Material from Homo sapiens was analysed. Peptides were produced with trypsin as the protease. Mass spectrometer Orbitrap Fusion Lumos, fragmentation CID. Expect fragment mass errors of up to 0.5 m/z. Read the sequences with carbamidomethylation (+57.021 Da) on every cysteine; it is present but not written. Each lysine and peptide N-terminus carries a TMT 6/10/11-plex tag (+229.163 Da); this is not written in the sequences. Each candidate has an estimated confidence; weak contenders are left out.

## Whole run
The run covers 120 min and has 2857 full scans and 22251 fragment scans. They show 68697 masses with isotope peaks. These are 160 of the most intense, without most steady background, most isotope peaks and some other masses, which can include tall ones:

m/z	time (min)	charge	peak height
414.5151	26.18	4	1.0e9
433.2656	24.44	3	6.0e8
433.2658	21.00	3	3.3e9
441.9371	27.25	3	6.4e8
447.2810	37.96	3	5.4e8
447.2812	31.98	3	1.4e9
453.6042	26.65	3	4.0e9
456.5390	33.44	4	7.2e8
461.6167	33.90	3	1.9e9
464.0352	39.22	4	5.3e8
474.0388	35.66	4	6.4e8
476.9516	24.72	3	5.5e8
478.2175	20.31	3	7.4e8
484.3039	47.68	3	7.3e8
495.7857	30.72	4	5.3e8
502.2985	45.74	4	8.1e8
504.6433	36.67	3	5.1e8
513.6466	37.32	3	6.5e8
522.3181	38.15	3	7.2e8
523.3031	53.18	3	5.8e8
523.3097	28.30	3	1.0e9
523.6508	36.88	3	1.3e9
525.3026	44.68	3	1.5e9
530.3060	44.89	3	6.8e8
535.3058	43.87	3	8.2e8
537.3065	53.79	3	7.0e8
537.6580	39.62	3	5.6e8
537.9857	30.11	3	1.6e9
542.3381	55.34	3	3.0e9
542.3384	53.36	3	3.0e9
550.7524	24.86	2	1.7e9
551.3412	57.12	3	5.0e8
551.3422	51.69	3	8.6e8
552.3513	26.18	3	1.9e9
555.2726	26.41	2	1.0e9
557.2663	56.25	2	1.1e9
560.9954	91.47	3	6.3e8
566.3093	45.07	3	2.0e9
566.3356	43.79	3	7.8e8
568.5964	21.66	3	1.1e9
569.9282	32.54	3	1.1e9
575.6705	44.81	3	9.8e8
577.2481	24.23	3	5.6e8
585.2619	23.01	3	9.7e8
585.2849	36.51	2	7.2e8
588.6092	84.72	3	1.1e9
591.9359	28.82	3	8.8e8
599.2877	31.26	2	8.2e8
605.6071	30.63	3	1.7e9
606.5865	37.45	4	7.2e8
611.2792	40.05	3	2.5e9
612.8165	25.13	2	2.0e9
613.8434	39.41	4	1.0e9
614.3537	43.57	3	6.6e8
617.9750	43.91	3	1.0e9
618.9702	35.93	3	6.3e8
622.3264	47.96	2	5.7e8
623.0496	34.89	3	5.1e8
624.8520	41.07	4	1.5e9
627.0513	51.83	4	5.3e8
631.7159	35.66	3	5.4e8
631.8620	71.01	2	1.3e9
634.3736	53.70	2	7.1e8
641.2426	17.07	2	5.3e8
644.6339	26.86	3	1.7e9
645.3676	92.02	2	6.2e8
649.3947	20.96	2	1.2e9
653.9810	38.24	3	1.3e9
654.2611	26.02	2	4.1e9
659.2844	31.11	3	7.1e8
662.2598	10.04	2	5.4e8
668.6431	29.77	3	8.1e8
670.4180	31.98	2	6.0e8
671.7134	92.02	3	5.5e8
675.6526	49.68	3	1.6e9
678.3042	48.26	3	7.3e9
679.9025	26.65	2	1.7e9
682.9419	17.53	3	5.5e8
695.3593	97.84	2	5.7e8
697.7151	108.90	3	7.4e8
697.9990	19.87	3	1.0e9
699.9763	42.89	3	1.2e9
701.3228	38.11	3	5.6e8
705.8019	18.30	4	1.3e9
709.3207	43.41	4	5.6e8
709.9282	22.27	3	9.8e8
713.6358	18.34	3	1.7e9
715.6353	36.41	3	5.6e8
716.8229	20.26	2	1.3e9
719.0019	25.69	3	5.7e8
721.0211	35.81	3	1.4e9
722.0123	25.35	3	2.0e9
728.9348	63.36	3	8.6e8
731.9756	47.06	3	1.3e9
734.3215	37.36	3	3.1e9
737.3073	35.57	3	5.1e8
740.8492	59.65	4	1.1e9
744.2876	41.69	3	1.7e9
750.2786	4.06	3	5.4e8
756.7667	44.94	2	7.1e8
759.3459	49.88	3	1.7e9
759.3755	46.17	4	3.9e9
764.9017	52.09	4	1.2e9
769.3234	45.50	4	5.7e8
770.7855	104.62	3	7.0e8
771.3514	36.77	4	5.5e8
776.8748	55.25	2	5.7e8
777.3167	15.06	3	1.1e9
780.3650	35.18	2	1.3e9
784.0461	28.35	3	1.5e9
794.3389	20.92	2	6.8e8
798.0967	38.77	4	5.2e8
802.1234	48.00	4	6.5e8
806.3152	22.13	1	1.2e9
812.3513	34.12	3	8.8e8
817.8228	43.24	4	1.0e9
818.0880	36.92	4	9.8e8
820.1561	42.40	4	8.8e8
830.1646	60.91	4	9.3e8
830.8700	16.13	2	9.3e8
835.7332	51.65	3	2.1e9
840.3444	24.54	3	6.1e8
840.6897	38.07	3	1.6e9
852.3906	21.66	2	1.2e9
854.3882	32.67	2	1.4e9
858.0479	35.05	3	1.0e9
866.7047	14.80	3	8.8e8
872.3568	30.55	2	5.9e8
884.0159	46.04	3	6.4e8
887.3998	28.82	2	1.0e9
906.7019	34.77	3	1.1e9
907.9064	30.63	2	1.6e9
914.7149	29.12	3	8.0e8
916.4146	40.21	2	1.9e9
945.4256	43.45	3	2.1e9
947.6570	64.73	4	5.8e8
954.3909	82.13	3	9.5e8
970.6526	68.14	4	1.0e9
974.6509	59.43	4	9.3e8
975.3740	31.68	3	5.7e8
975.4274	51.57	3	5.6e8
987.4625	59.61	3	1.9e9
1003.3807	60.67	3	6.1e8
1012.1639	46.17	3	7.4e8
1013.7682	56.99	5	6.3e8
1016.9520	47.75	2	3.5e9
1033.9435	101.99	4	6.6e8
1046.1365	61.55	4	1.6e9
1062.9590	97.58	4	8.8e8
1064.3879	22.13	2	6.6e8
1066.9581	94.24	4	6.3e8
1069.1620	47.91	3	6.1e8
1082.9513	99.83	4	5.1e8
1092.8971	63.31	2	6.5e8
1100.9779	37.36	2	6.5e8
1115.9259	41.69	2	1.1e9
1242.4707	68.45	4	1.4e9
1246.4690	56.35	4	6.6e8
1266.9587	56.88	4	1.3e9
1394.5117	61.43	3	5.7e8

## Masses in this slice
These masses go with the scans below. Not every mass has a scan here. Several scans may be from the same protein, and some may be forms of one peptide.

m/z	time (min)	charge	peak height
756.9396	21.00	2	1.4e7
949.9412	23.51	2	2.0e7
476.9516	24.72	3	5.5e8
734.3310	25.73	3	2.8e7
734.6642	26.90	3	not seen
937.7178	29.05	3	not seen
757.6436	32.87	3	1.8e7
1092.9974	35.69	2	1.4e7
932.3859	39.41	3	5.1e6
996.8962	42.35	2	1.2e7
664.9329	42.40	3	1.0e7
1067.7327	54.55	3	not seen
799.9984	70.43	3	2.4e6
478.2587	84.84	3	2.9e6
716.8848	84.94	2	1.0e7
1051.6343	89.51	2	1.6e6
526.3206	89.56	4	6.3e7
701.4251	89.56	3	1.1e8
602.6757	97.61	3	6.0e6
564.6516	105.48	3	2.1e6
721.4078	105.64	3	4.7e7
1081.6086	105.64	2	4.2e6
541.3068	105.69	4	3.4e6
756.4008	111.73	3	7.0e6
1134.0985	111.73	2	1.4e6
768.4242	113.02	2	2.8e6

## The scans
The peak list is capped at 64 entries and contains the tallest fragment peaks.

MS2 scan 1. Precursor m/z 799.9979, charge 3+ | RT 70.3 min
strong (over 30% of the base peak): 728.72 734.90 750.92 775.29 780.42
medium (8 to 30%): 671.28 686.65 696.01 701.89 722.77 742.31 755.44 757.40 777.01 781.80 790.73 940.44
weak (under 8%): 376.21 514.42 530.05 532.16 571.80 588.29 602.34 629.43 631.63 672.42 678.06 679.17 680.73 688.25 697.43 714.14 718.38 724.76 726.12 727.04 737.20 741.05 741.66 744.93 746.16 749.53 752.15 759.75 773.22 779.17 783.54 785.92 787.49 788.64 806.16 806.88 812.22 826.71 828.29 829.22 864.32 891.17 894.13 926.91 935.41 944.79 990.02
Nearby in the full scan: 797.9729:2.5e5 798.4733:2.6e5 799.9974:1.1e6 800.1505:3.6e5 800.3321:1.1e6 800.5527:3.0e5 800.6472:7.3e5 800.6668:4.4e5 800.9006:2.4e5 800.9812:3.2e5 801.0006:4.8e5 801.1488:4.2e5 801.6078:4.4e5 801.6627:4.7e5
Proposed peptides:
1. DNLVS[+79.9663]SIHT[+79.9663]DDS[+79.9663]LEVER - uncertain, 55%
2. DNLVSS[+79.9663]IHT[+79.9663]DDS[+79.9663]LEVER - uncertain, 40%
The fragments leave the site open.
What each peak is (best match):
* 671.28 = b4
* 672.42 = b4 isotope
* 744.93 = b11-H3PO4++
* 780.42 = y12++
* 828.29 = b12-H3PO4++
* 940.44 = b7-H3PO4

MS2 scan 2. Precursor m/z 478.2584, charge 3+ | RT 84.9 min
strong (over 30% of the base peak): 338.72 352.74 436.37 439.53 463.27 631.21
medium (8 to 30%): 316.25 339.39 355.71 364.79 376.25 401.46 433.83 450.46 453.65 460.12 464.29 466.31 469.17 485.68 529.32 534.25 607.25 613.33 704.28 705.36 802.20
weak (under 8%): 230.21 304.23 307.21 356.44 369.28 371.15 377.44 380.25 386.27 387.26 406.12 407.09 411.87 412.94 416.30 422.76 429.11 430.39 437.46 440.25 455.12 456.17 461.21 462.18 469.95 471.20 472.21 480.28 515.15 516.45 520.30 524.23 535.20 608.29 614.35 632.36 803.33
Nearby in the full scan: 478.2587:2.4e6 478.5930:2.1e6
Proposed peptides:
1. FFT[+79.9663]PPASK - secure, 99%
What each peak is:
* 316.25 = y4++
* 352.74 = b4-H3PO4++
* 355.71 = y5-H2O++
* 364.79 = y5++
* 376.25 = y1
* 377.44 = y1 isotope
* 401.46 = b5-H3PO4++ or b4++
* 450.46 = b5++
* 463.27 = y2
* 464.29 = y2 isotope
* 485.68 = b6++
* 524.23 = b2
* 534.25 = y3
* 535.20 = y3 isotope
* 607.25 = b3-H3PO4
* 608.29 = b3-H3PO4 isotope
* 631.21 = y4
* 632.36 = y4 isotope
* 704.28 = b4-H3PO4
* 802.20 = b4
* 803.33 = b4 isotope

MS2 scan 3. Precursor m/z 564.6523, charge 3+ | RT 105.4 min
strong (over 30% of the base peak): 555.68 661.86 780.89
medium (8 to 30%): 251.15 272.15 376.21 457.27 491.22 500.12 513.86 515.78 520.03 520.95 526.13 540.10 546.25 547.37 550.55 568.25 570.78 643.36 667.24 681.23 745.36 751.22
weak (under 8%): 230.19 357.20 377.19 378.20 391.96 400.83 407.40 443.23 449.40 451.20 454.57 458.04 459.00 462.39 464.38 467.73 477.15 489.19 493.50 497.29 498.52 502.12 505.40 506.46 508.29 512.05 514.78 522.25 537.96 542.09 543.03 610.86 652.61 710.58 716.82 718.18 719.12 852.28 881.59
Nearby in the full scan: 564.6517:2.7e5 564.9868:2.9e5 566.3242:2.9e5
Proposed peptides:
1. RDVLSLLNLS[+79.9663]PR - secure, 99%
What each peak is:
* 251.15 = b2++
* 272.15 = y2
* 457.27 = b6++
* 513.86 = b7++
* 568.25 = y5-H3PO4
* 570.78 = b8++
* 661.86 = b10-H3PO4++
* 710.58 = b11-H3PO4++
* 881.59 = y8-H3PO4

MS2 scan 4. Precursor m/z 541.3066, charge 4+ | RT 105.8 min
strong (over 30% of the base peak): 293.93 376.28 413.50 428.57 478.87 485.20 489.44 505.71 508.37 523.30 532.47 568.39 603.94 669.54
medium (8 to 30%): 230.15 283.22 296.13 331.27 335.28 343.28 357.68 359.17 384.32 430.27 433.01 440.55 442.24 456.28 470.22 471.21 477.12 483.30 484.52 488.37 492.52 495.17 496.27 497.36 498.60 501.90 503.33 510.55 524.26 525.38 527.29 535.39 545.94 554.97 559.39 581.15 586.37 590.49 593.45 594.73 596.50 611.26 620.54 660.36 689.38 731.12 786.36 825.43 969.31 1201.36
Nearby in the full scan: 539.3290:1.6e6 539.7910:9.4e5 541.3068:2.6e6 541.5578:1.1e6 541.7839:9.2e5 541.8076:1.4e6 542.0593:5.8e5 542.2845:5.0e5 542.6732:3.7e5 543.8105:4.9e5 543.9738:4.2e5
Proposed peptides:
1. ISLPGQMAGTPIT[+79.9663]PLK - probable, 95%
What each peak is:
* 293.93 = y3++
* 343.28 = b1
* 359.17 = y1-NH3
* 376.28 = y1
* 384.32 = y4++
* 413.50 = b6++
* 430.27 = b2
* 478.87 = b7++
* 489.44 = y2
* 554.97 = y9-H3PO4++
* 568.39 = y8++ or y3-H2O
* 586.37 = y3
* 593.45 = b10++
* 603.94 = y9++
* 620.54 = y10-H3PO4++
* 669.54 = y10++ or y4-H3PO4
* 825.43 = b6

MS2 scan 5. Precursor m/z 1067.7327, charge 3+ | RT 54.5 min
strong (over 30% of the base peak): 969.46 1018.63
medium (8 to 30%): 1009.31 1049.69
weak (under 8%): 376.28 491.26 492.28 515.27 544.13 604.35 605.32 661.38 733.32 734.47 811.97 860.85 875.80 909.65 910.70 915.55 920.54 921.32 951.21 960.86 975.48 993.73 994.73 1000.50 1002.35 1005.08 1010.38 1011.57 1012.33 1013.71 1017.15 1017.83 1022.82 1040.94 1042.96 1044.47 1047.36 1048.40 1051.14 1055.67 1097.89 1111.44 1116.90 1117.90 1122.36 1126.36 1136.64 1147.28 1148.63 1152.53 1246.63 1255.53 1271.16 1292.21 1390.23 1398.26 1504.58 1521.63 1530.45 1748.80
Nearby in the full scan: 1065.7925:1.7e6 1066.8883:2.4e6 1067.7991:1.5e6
Proposed peptides: unidentified

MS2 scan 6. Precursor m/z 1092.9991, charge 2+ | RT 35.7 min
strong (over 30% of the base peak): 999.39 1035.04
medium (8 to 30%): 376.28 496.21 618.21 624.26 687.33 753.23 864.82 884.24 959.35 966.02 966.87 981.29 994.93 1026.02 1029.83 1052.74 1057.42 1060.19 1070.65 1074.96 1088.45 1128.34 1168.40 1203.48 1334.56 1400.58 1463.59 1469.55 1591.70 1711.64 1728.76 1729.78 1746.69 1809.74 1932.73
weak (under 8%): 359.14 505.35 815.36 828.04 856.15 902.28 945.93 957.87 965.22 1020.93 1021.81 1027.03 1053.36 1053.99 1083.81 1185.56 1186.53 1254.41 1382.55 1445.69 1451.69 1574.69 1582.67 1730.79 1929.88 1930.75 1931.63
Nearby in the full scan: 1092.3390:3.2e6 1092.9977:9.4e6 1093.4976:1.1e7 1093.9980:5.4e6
Proposed peptides:
1. EHQEMDEGSQS[+79.9663]LEK - probable, 95%
What each peak is:
* 376.28 = y1
* 496.21 = b2
* 505.35 = y2
* 618.21 = y3
* 624.26 = b3
* 687.33 = y4-H3PO4
* 753.23 = b4
* 815.36 = y5-H3PO4
* 864.82 = y13-H3PO4++
* 884.24 = b5
* 902.28 = y6-H3PO4
* 959.35 = y7-H3PO4
* 981.29 = b6-H2O
* 999.39 = b6
* 1057.42 = y7
* 1083.81 = p-H2O++
* 1088.45 = y8-H3PO4
* 1128.34 = b7
* 1168.40 = b8-NH3 or y8-H2O
* 1185.56 = b8
* 1186.53 = y8
* 1203.48 = y9-H3PO4
* 1254.41 = b9-H2O
* 1334.56 = y10-H3PO4
* 1382.55 = b10-H2O
* 1400.58 = b10
* 1463.59 = y11-H3PO4
* 1469.55 = b11-H3PO4
* 1582.67 = b12-H3PO4
* 1591.70 = y12-H3PO4
* 1711.64 = b13-H3PO4
* 1728.76 = y13-H3PO4
* 1729.78 = y13-H3PO4 isotope
* 1809.74 = b13

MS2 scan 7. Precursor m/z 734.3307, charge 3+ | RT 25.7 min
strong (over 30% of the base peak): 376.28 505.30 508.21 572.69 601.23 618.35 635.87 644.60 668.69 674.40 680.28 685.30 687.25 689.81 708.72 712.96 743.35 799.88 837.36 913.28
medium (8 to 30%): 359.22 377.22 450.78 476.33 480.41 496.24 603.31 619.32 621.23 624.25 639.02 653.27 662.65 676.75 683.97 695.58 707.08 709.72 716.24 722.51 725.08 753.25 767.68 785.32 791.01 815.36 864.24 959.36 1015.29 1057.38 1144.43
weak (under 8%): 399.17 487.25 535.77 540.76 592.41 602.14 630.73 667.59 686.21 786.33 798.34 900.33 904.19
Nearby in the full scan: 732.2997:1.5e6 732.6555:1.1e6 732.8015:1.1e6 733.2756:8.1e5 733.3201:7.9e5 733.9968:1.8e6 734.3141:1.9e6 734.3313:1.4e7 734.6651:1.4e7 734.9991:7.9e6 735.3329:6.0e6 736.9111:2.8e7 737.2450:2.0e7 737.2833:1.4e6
Compared with scan 6, the neutral mass is about 15.99 Da heavier. Recurring here: that scan's b2, b3, b4, y1, y2, y3 and y7. Shifted by that mass: scan 6's b5 to 900.33, b6 to 1015.29, b7 to 1144.43.
Proposed peptides:
1. EHQEM[+15.9949]DEGSQS[+79.9663]LEK - probable, 90%
2. EHQEM[+15.9949]DEGS[+79.9663]QSLEK - outside chance, 5%
The fragments leave the site open.
What each peak is (best match):
* 359.22 = b1
* 376.28 = y1
* 450.78 = b5++
* 480.41 = y7-H3PO4++
* 487.25 = y2-H2O
* 496.24 = b2
* 505.30 = y2
* 508.21 = b6++
* 572.69 = b7++
* 592.41 = b8-H2O++
* 601.23 = b8++
* 618.35 = y3
* 624.25 = b3
* 644.60 = b9++
* 687.25 = y4-H3PO4
* 708.72 = b10++
* 725.08 = y10++
* 743.35 = b11-H3PO4++
* 753.25 = b4
* 785.32 = y4
* 786.33 = y4 isotope
* 799.88 = b12-H3PO4++
* 815.36 = y5-H3PO4
* 900.33 = b5
* 913.28 = y5 or b13++
* 1015.29 = b6
* 1057.38 = y7
* 1144.43 = b7

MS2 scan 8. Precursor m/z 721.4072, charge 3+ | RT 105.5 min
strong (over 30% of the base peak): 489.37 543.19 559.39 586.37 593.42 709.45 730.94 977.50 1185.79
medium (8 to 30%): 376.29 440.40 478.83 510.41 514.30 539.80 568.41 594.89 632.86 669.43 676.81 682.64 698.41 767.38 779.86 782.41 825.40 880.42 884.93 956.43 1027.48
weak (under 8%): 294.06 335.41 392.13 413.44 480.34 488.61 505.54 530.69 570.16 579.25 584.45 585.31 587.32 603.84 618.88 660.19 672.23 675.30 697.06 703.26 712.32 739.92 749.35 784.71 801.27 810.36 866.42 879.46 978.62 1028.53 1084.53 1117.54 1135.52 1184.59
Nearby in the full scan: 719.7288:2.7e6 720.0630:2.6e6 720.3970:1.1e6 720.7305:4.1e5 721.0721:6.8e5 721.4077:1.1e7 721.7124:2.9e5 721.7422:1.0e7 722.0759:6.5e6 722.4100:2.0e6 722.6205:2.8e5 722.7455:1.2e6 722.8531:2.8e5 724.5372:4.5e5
Same neutral mass as scan 4, in a different charge state and at about the same time. Recurring here: scan 4's b6, b7++, b10++, y1, y2, y3 and y9++.
Proposed peptides:
1. ISLPGQMAGTPIT[+79.9663]PLK - secure, 99%
What each peak is:
* 335.41 = y4-H3PO4++
* 376.29 = y1
* 440.40 = y6-H3PO4++
* 478.83 = b7++
* 489.37 = y2
* 514.30 = b8++
* 539.80 = y7++
* 543.19 = b3 or b9++
* 559.39 = y8-H2O++
* 568.41 = y8++ or y3-H2O
* 586.37 = y3
* 587.32 = y3 isotope
* 593.42 = b10++
* 594.89 = y9-H2O++
* 603.84 = y9++
* 632.86 = b11-H2O++
* 669.43 = y4-H3PO4 or y10++
* 698.41 = b12++
* 739.92 = b13-H3PO4++
* 749.35 = y4-H2O
* 767.38 = y4
* 779.86 = b13-H2O++
* 782.41 = y5-H3PO4
* 810.36 = y13++
* 825.40 = b6
* 879.46 = y6-H3PO4
* 880.42 = y5
* 884.93 = b15-H2O++
* 956.43 = b7
* 977.50 = y6
* 978.62 = y6 isotope
* 1027.48 = b8
* 1028.53 = b8 isotope
* 1084.53 = b9
* 1135.52 = y8
* 1185.79 = b10

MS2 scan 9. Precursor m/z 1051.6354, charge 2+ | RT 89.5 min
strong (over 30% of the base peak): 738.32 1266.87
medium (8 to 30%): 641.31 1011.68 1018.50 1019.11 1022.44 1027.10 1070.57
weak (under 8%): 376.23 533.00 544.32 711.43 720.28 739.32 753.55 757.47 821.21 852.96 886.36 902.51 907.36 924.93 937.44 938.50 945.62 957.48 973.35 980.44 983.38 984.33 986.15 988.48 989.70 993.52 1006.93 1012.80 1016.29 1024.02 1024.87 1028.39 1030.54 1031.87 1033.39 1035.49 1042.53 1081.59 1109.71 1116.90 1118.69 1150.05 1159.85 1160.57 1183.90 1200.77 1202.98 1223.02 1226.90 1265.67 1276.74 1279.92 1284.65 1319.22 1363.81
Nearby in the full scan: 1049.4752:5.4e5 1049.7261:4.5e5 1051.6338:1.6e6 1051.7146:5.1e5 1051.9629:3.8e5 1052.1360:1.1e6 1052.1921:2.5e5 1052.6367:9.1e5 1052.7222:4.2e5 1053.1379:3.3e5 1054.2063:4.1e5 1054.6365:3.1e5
Proposed peptides:
1. GKLEAIIT[+79.9663]PPPAK - secure, 99%
What each peak is:
* 376.23 = y1
* 544.32 = y3
* 641.31 = y4
* 720.28 = y5-H2O
* 738.32 = y5
* 757.47 = b3
* 886.36 = b4
* 957.48 = b5
* 1070.57 = b6
* 1118.69 = y9-H3PO4
* 1266.87 = b8-H3PO4
* 1363.81 = b9-H3PO4

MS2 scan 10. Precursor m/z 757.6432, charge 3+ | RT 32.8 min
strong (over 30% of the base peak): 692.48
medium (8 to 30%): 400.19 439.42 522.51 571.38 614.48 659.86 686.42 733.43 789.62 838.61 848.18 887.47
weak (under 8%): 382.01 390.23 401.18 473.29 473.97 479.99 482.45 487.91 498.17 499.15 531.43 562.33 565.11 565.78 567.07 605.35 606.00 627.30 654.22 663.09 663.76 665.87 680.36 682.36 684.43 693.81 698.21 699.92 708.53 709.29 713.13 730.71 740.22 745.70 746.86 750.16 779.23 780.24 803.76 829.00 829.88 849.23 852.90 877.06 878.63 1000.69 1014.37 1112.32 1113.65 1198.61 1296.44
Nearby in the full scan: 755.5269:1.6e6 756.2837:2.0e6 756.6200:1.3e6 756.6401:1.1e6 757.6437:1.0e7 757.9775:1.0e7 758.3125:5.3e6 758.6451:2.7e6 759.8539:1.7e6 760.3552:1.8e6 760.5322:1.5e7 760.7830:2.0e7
Proposed peptides:
1. ST[+79.9663]PLAS[+79.9663]PS[+79.9663]PSPGRS[+79.9663]PQR - uncertain, 45%
2. S[+79.9663]TPLAS[+79.9663]PS[+79.9663]PSPGRS[+79.9663]PQR - outside chance, 30%
3. ST[+79.9663]PLAS[+79.9663]PSPS[+79.9663]PGRS[+79.9663]PQR - outside chance, 10%
4. S[+79.9663]TPLAS[+79.9663]PSPS[+79.9663]PGRS[+79.9663]PQR - outside chance, 5%
The fragments leave the site open.
What each peak is (best match):
* 400.19 = y3
* 401.18 = y3 isotope
* 439.42 = y7++
* 498.17 = b2
* 499.15 = b2 isotope
* 614.48 = y11-H3PO4++ or y10++
* 682.36 = y6-H3PO4
* 733.43 = y13-H3PO4++
* 789.62 = y14-H3PO4++
* 838.61 = y15-H3PO4++ or y14++
* 848.18 = b6-H3PO4
* 849.23 = b6-H3PO4 isotope
* 852.90 = b13++
* 887.47 = y15++ or b14-H3PO4++
* 1112.32 = b8-H3PO4
* 1296.44 = b10-H3PO4

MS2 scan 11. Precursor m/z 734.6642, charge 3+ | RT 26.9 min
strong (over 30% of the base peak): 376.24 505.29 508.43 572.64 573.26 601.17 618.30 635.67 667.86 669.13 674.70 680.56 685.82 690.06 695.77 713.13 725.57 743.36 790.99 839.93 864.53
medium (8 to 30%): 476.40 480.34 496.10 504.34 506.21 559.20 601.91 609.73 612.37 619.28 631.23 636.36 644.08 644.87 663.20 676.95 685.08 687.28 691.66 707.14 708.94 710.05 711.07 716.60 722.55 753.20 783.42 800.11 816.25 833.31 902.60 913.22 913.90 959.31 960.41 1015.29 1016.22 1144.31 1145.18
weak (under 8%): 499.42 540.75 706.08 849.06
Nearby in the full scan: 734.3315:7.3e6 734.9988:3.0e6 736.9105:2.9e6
Proposed peptides:
1. EHQEM[+15.9949]DEGS[+79.9663]QSLEK selected as M+1 - uncertain, 60%
2. EHQEM[+15.9949]DEGSQS[+79.9663]LEK selected as M+1 - outside chance, 35%
The fragments leave the site open.
What each peak is (best match):
* 376.24 = y1
* 480.34 = y7-H3PO4++
* 496.10 = b2
* 499.42 = b6-H2O++
* 505.29 = y2
* 506.21 = y2 isotope
* 508.43 = b6++
* 572.64 = b7++
* 601.17 = b8++
* 618.30 = y3
* 619.28 = y3 isotope
* 635.67 = b9-H3PO4++
* 685.08 = b9++
* 743.36 = b11-H3PO4++
* 753.20 = b4
* 783.42 = b11-H2O++
* 800.11 = b12-H3PO4++
* 833.31 = y5
* 849.06 = b12++
* 864.53 = b13-H3PO4++
* 902.60 = y6-H3PO4
* 1015.29 = b6
* 1016.22 = b6 isotope
* 1144.31 = b7
* 1145.18 = b7 isotope

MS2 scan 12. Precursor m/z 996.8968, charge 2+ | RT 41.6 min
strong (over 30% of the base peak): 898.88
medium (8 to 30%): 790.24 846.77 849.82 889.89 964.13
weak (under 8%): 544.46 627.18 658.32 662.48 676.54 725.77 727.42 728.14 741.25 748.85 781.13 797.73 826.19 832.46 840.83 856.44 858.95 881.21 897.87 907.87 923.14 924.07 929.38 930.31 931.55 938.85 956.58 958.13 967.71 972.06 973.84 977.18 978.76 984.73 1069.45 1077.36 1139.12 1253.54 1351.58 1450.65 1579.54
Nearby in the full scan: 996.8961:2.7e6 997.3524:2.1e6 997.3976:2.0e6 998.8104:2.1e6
Proposed peptides:
1. AKS[+79.9663]EDS[+79.9663]DVELS[+79.9663]D - probable, 90%
What each peak is:
* 627.18 = b7-H3PO4++
* 658.32 = b2
* 725.77 = b8++
* 727.42 = b3-H3PO4
* 741.25 = b9-H3PO4++
* 790.24 = b9++
* 826.19 = y7-H3PO4
* 846.77 = y11++ or b10++
* 856.44 = b4-H3PO4
* 1069.45 = b5
* 1253.54 = b7-H3PO4
* 1351.58 = b7
* 1450.65 = b8

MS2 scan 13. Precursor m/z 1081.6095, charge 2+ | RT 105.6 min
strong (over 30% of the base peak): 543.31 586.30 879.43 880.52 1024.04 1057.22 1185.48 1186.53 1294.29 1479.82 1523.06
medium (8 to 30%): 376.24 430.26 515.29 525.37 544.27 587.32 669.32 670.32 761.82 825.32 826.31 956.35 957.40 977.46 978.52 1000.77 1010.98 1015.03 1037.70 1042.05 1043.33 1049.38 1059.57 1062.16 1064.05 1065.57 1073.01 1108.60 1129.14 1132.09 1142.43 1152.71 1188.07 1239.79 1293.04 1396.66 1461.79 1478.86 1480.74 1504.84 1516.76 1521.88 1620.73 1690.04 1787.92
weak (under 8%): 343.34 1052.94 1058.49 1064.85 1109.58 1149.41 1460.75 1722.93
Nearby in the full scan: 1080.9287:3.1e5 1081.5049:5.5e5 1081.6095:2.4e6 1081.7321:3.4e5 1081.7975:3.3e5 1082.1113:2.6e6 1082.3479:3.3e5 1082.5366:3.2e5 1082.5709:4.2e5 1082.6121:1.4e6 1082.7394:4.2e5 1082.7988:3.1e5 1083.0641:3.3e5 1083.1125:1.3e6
Same neutral mass as scan 8, in a different charge state and at about the same time. The peaks in common include scan 8's b6, b7, b10, y1, y3 and y6.
Proposed peptides:
1. ISLPGQMAGTPIT[+79.9663]PLK - secure, 99%
What each peak is:
* 343.34 = b1
* 376.24 = y1
* 430.26 = b2
* 515.29 = a3
* 525.37 = b3-H2O
* 543.31 = b3
* 544.27 = b3 isotope
* 586.30 = y3
* 587.32 = y3 isotope
* 761.82 = y12++ or y13-H3PO4++
* 825.32 = b6
* 879.43 = y6-H3PO4
* 956.35 = b7
* 977.46 = y6
* 1037.70 = y8-H3PO4
* 1108.60 = y9-H3PO4
* 1109.58 = y9-H3PO4 isotope
* 1185.48 = b10
* 1239.79 = y10-H3PO4
* 1478.86 = b13-H3PO4
* 1521.88 = y13-H3PO4
* 1523.06 = y12

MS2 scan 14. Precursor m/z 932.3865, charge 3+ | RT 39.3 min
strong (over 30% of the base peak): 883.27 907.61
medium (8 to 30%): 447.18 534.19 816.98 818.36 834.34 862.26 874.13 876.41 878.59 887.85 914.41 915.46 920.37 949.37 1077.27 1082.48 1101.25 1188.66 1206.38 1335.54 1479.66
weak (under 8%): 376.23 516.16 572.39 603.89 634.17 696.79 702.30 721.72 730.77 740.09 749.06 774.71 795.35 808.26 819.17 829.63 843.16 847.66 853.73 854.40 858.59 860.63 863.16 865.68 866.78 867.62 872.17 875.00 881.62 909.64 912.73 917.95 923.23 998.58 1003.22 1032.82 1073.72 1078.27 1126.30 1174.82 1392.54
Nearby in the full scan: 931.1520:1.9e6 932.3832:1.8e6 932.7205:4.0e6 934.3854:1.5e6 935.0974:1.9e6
Proposed peptides:
1. GTMDDISQEEGSSQGEDS[+79.9663]VSGSQR - probable, 85%
2. GTMDDISQEEGSSQGEDSVS[+79.9663]GSQR - outside chance, 10%
The fragments leave the site open.
What each peak is (best match):
* 447.18 = y4
* 516.16 = y5-H2O
* 534.19 = y5
* 634.17 = b4
* 730.77 = y14++
* 795.35 = y15++
* 834.34 = a6
* 862.26 = b6
* 863.16 = b6 isotope
* 876.41 = b15++
* 949.37 = b7
* 998.58 = b17++
* 1077.27 = b8
* 1078.27 = b8 isotope
* 1101.25 = y10
* 1206.38 = b9
* 1335.54 = b10
* 1392.54 = b11
* 1479.66 = b12

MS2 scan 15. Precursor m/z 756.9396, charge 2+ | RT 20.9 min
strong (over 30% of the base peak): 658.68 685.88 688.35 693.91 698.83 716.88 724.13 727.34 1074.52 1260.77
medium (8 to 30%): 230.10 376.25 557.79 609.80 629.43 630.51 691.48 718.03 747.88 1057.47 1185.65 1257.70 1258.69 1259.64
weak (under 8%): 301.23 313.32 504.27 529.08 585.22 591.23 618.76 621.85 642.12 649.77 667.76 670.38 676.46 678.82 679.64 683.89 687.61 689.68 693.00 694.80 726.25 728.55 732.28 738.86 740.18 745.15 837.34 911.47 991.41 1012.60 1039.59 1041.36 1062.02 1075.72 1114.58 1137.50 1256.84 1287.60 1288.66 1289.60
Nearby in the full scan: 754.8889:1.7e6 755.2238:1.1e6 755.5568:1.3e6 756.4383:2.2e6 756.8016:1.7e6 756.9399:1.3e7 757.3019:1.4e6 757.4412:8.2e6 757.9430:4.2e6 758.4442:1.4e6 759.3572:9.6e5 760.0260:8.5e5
Proposed peptides:
1. AKS[+79.9663]PSQK - probable, 85%
2. AKSPS[+79.9663]QK - outside chance, 5%
The fragments leave the site open.
What each peak is (best match):
* 301.23 = b1
* 376.25 = y1
* 504.27 = y2
* 557.79 = y6-H3PO4++
* 591.23 = y3
* 630.51 = a2
* 658.68 = b2
* 670.38 = y4-H2O
* 688.35 = y4
* 727.34 = b3-H3PO4
* 747.88 = p-H2O++
* 837.34 = y5-H2O
* 911.47 = b5-H3PO4
* 991.41 = b5-H2O
* 1039.59 = b6-H3PO4
* 1114.58 = y6-H3PO4
* 1137.50 = b6

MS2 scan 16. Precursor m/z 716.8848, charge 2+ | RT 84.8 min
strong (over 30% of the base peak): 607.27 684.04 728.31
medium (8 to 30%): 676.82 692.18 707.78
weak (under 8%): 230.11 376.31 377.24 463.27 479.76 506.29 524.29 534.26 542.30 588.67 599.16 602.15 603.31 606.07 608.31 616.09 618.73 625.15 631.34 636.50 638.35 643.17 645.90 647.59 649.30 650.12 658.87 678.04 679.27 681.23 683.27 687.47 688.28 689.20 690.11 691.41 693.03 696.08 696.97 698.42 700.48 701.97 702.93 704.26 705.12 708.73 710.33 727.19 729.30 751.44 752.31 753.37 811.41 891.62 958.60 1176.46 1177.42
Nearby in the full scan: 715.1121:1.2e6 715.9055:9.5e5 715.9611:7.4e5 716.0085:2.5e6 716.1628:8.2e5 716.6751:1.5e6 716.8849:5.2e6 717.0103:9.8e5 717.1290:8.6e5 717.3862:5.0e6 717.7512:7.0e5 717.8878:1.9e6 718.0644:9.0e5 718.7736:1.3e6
Same neutral mass as scan 2, in a different charge state and at about the same time. The peaks in common include scan 2's b2, y1, y3 and y4.
Proposed peptides:
1. FFT[+79.9663]PPASK - secure, 99%
What each peak is:
* 376.31 = y1
* 524.29 = b2
* 534.26 = y3
* 607.27 = b3-H3PO4
* 608.31 = b3-H3PO4 isotope
* 631.34 = y4
* 704.26 = b4-H3PO4
* 705.12 = b3
* 707.78 = p-H2O++
* 710.33 = y5-H2O
* 728.31 = y5
* 729.30 = y5 isotope
* 811.41 = y6-H3PO4
* 958.60 = y7-H3PO4

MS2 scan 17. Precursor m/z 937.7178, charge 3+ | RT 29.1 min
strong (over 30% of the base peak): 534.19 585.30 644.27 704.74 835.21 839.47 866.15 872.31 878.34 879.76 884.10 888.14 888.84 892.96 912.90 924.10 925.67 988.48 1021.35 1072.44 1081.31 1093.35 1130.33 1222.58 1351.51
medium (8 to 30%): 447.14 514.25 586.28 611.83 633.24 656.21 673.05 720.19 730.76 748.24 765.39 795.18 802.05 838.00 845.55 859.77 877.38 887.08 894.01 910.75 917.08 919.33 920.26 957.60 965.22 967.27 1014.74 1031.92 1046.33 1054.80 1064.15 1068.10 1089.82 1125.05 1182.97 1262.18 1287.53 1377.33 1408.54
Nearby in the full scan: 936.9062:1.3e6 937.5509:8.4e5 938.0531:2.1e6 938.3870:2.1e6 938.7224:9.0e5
Relative to scan 14, the neutral mass is about 15.99 Da heavier. Recurring here: scan 14's y4, y5, y14++ and y15++. Moved by the same mass: that scan's b6 to 878.34, b8 to 1093.35, b9 to 1222.58, b10 to 1351.51, b11 to 1408.54.
Proposed peptides:
1. GTM[+15.9949]DDISQEEGSS[+79.9663]QGEDSVSGSQR - favoured, 65%
2. GTM[+15.9949]DDISQEEGS[+79.9663]SQGEDSVSGSQR - outside chance, 35%
The fragments leave the site open.
What each peak is (best match):
* 447.14 = y4
* 534.19 = y5
* 611.83 = b9++
* 633.24 = y6
* 720.19 = y7
* 730.76 = y14++
* 748.24 = b12++
* 765.39 = b5
* 795.18 = y15++
* 835.21 = y8
* 859.77 = y16++
* 878.34 = b6
* 924.10 = y17++ or b15++
* 967.27 = y18++
* 1021.35 = y10
* 1046.33 = b17++
* 1081.31 = y20++
* 1089.82 = b18++ or y21-H3PO4++
* 1093.35 = b8
* 1182.97 = b20++
* 1222.58 = b9
* 1351.51 = b10
* 1408.54 = b11

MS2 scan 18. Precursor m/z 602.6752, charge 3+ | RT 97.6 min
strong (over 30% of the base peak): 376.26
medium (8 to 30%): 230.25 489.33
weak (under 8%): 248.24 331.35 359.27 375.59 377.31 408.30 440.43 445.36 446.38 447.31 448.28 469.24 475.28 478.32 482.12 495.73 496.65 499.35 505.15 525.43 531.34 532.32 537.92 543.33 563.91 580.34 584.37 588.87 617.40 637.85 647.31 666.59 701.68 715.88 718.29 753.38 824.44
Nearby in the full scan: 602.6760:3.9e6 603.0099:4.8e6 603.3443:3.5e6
Proposed peptides:
1. LISPLAS[+79.9663]PADGVK - secure, 99%
What each peak is:
* 359.27 = y1-NH3
* 376.26 = y1
* 377.31 = y1 isotope
* 408.30 = y6++
* 447.31 = b7-H3PO4++
* 495.73 = b8-H3PO4++
* 532.32 = y3
* 580.34 = b9++
* 588.87 = b10-H3PO4++
* 637.85 = b10++
* 715.88 = b12++
* 753.38 = b5

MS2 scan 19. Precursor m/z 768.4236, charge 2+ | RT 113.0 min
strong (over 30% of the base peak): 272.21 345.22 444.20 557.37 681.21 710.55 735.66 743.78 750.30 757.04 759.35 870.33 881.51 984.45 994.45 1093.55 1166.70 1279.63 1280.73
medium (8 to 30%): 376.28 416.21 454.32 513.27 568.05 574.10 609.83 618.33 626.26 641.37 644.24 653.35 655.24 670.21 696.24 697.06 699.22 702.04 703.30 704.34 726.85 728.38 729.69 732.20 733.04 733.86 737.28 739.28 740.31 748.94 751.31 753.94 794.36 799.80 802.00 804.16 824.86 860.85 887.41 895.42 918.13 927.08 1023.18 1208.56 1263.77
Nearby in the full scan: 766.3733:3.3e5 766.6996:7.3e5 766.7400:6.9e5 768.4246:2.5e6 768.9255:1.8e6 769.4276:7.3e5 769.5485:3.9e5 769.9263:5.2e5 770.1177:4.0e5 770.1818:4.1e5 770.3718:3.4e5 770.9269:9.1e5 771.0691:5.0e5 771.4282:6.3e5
Proposed peptides:
1. DVLSLLNLS[+79.9663]PR - secure, 99%
What each peak is:
* 272.21 = y2
* 345.22 = b1
* 416.21 = a2
* 444.20 = b2
* 454.32 = y4-H3PO4
* 557.37 = b3
* 626.26 = b4-H2O
* 644.24 = b4
* 681.21 = y6-H3PO4
* 739.28 = b5-H2O
* 759.35 = p-H2O++
* 794.36 = y7-H3PO4
* 870.33 = b6
* 881.51 = y8-H3PO4
* 984.45 = b7
* 994.45 = y9-H3PO4
* 1093.55 = y10-H3PO4
* 1166.70 = b9-H3PO4
* 1263.77 = b10-H3PO4

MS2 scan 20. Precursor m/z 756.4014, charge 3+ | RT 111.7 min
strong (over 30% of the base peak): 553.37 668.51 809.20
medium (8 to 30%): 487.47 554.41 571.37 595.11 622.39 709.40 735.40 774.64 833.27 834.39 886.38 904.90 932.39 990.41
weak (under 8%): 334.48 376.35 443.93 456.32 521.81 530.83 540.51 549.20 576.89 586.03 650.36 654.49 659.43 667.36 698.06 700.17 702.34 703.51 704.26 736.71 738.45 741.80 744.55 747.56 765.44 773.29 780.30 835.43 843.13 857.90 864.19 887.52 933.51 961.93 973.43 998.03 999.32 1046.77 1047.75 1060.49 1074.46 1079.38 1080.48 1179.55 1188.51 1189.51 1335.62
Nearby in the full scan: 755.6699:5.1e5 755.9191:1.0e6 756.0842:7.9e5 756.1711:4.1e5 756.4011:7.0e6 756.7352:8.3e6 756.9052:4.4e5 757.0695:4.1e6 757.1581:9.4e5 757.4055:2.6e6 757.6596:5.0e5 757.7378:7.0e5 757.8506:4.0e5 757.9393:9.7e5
Proposed peptides:
1. ELVSDLSSQFVIS[+79.9663]PPALR - secure, 99%
What each peak is:
* 456.32 = y4
* 487.47 = b7++
* 553.37 = y5
* 554.41 = y5 isotope
* 571.37 = b3
* 595.11 = b9++ or y10-H2O++
* 622.39 = y6-H3PO4
* 668.51 = b10++
* 735.40 = y7-H3PO4
* 773.29 = b5
* 774.64 = b12++
* 809.20 = b13-H3PO4++
* 833.27 = y7
* 886.38 = b6
* 887.52 = b6 isotope
* 932.39 = y8
* 933.51 = y8 isotope
* 973.43 = b7
* 990.41 = b16++
* 998.03 = b17-H3PO4++
* 1060.49 = b8
* 1079.38 = y9
* 1080.48 = y9 isotope
* 1188.51 = b9
* 1335.62 = b10

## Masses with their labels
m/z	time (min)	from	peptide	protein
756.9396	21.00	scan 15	AKS[+79.9663]PSQK (site uncertain)	MACROH2A1
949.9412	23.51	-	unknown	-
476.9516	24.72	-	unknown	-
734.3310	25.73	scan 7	EHQEM[+15.9949]DEGSQS[+79.9663]LEK (site uncertain)	AHCTF1
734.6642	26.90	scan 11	EHQEM[+15.9949]DEGS[+79.9663]QSLEK selected as M+1 (site uncertain)	AHCTF1
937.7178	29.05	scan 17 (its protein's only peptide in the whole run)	GTM[+15.9949]DDISQEEGSS[+79.9663]QGEDSVSGSQR (site uncertain)	SMC1A (rests on one peptide)
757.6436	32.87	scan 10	ST[+79.9663]PLAS[+79.9663]PS[+79.9663]PSPGRS[+79.9663]PQR (site uncertain)	AHCTF1
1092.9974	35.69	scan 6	EHQEMDEGSQS[+79.9663]LEK	AHCTF1
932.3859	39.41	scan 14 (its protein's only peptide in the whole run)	GTMDDISQEEGSSQGEDS[+79.9663]VSGSQR (site uncertain)	SMC1A (rests on one peptide)
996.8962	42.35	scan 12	AKS[+79.9663]EDS[+79.9663]DVELS[+79.9663]D	ZMYM4
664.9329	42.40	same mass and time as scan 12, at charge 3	AKS[+79.9663]EDS[+79.9663]DVELS[+79.9663]D	ZMYM4
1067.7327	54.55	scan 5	unknown	-
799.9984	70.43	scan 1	DNLVS[+79.9663]SIHT[+79.9663]DDS[+79.9663]LEVER (site uncertain)	ZMYM4
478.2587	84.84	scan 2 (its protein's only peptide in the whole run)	FFT[+79.9663]PPASK	VIRMA (rests on one peptide)
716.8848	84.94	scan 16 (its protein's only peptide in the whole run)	FFT[+79.9663]PPASK	VIRMA (rests on one peptide)
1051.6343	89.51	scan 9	GKLEAIIT[+79.9663]PPPAK	MACROH2A1
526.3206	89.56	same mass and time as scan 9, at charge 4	GKLEAIIT[+79.9663]PPPAK	MACROH2A1
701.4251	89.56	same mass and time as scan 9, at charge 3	GKLEAIIT[+79.9663]PPPAK	MACROH2A1
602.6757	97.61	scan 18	LISPLAS[+79.9663]PADGVK	AHCTF1
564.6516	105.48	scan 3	RDVLSLLNLS[+79.9663]PR	TTC28
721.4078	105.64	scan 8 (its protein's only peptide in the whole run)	ISLPGQMAGTPIT[+79.9663]PLK	GORASP2 (rests on one peptide)
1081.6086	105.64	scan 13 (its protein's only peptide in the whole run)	ISLPGQMAGTPIT[+79.9663]PLK	GORASP2 (rests on one peptide)
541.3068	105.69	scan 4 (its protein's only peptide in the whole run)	ISLPGQMAGTPIT[+79.9663]PLK	GORASP2 (rests on one peptide)
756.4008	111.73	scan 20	ELVSDLSSQFVIS[+79.9663]PPALR	AHCTF1
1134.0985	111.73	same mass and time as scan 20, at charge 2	ELVSDLSSQFVIS[+79.9663]PPALR	AHCTF1
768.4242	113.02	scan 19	DVLSLLNLS[+79.9663]PR	TTC28

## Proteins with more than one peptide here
- Scans 1 and 12: 2 peptides of Zinc finger MYM-type protein 4 (ZMYM4, Q5VZL5). These scans cover residues 99-115 and 1537-1548 of its 1548 residues.
- Scans 3 and 19: 2 peptides of Tetratricopeptide repeat protein 28 (TTC28, Q96AY4). These scans cover residues 2389-2400 of its 2481 residues.
- Scans 6, 7, 10, 11, 18 and 20: 4 peptides of Protein ELYS (AHCTF1, Q8WYP5). These scans cover residues 1209-1225, 1287-1300, 2142-2159 and 2220-2232 of its 2266 residues.
- Scans 9 and 15: 2 peptides of Core histone macro-H2A.1 (MACROH2A1, O75367). These scans cover residues 122-134 and 136-142 of its 369 residues.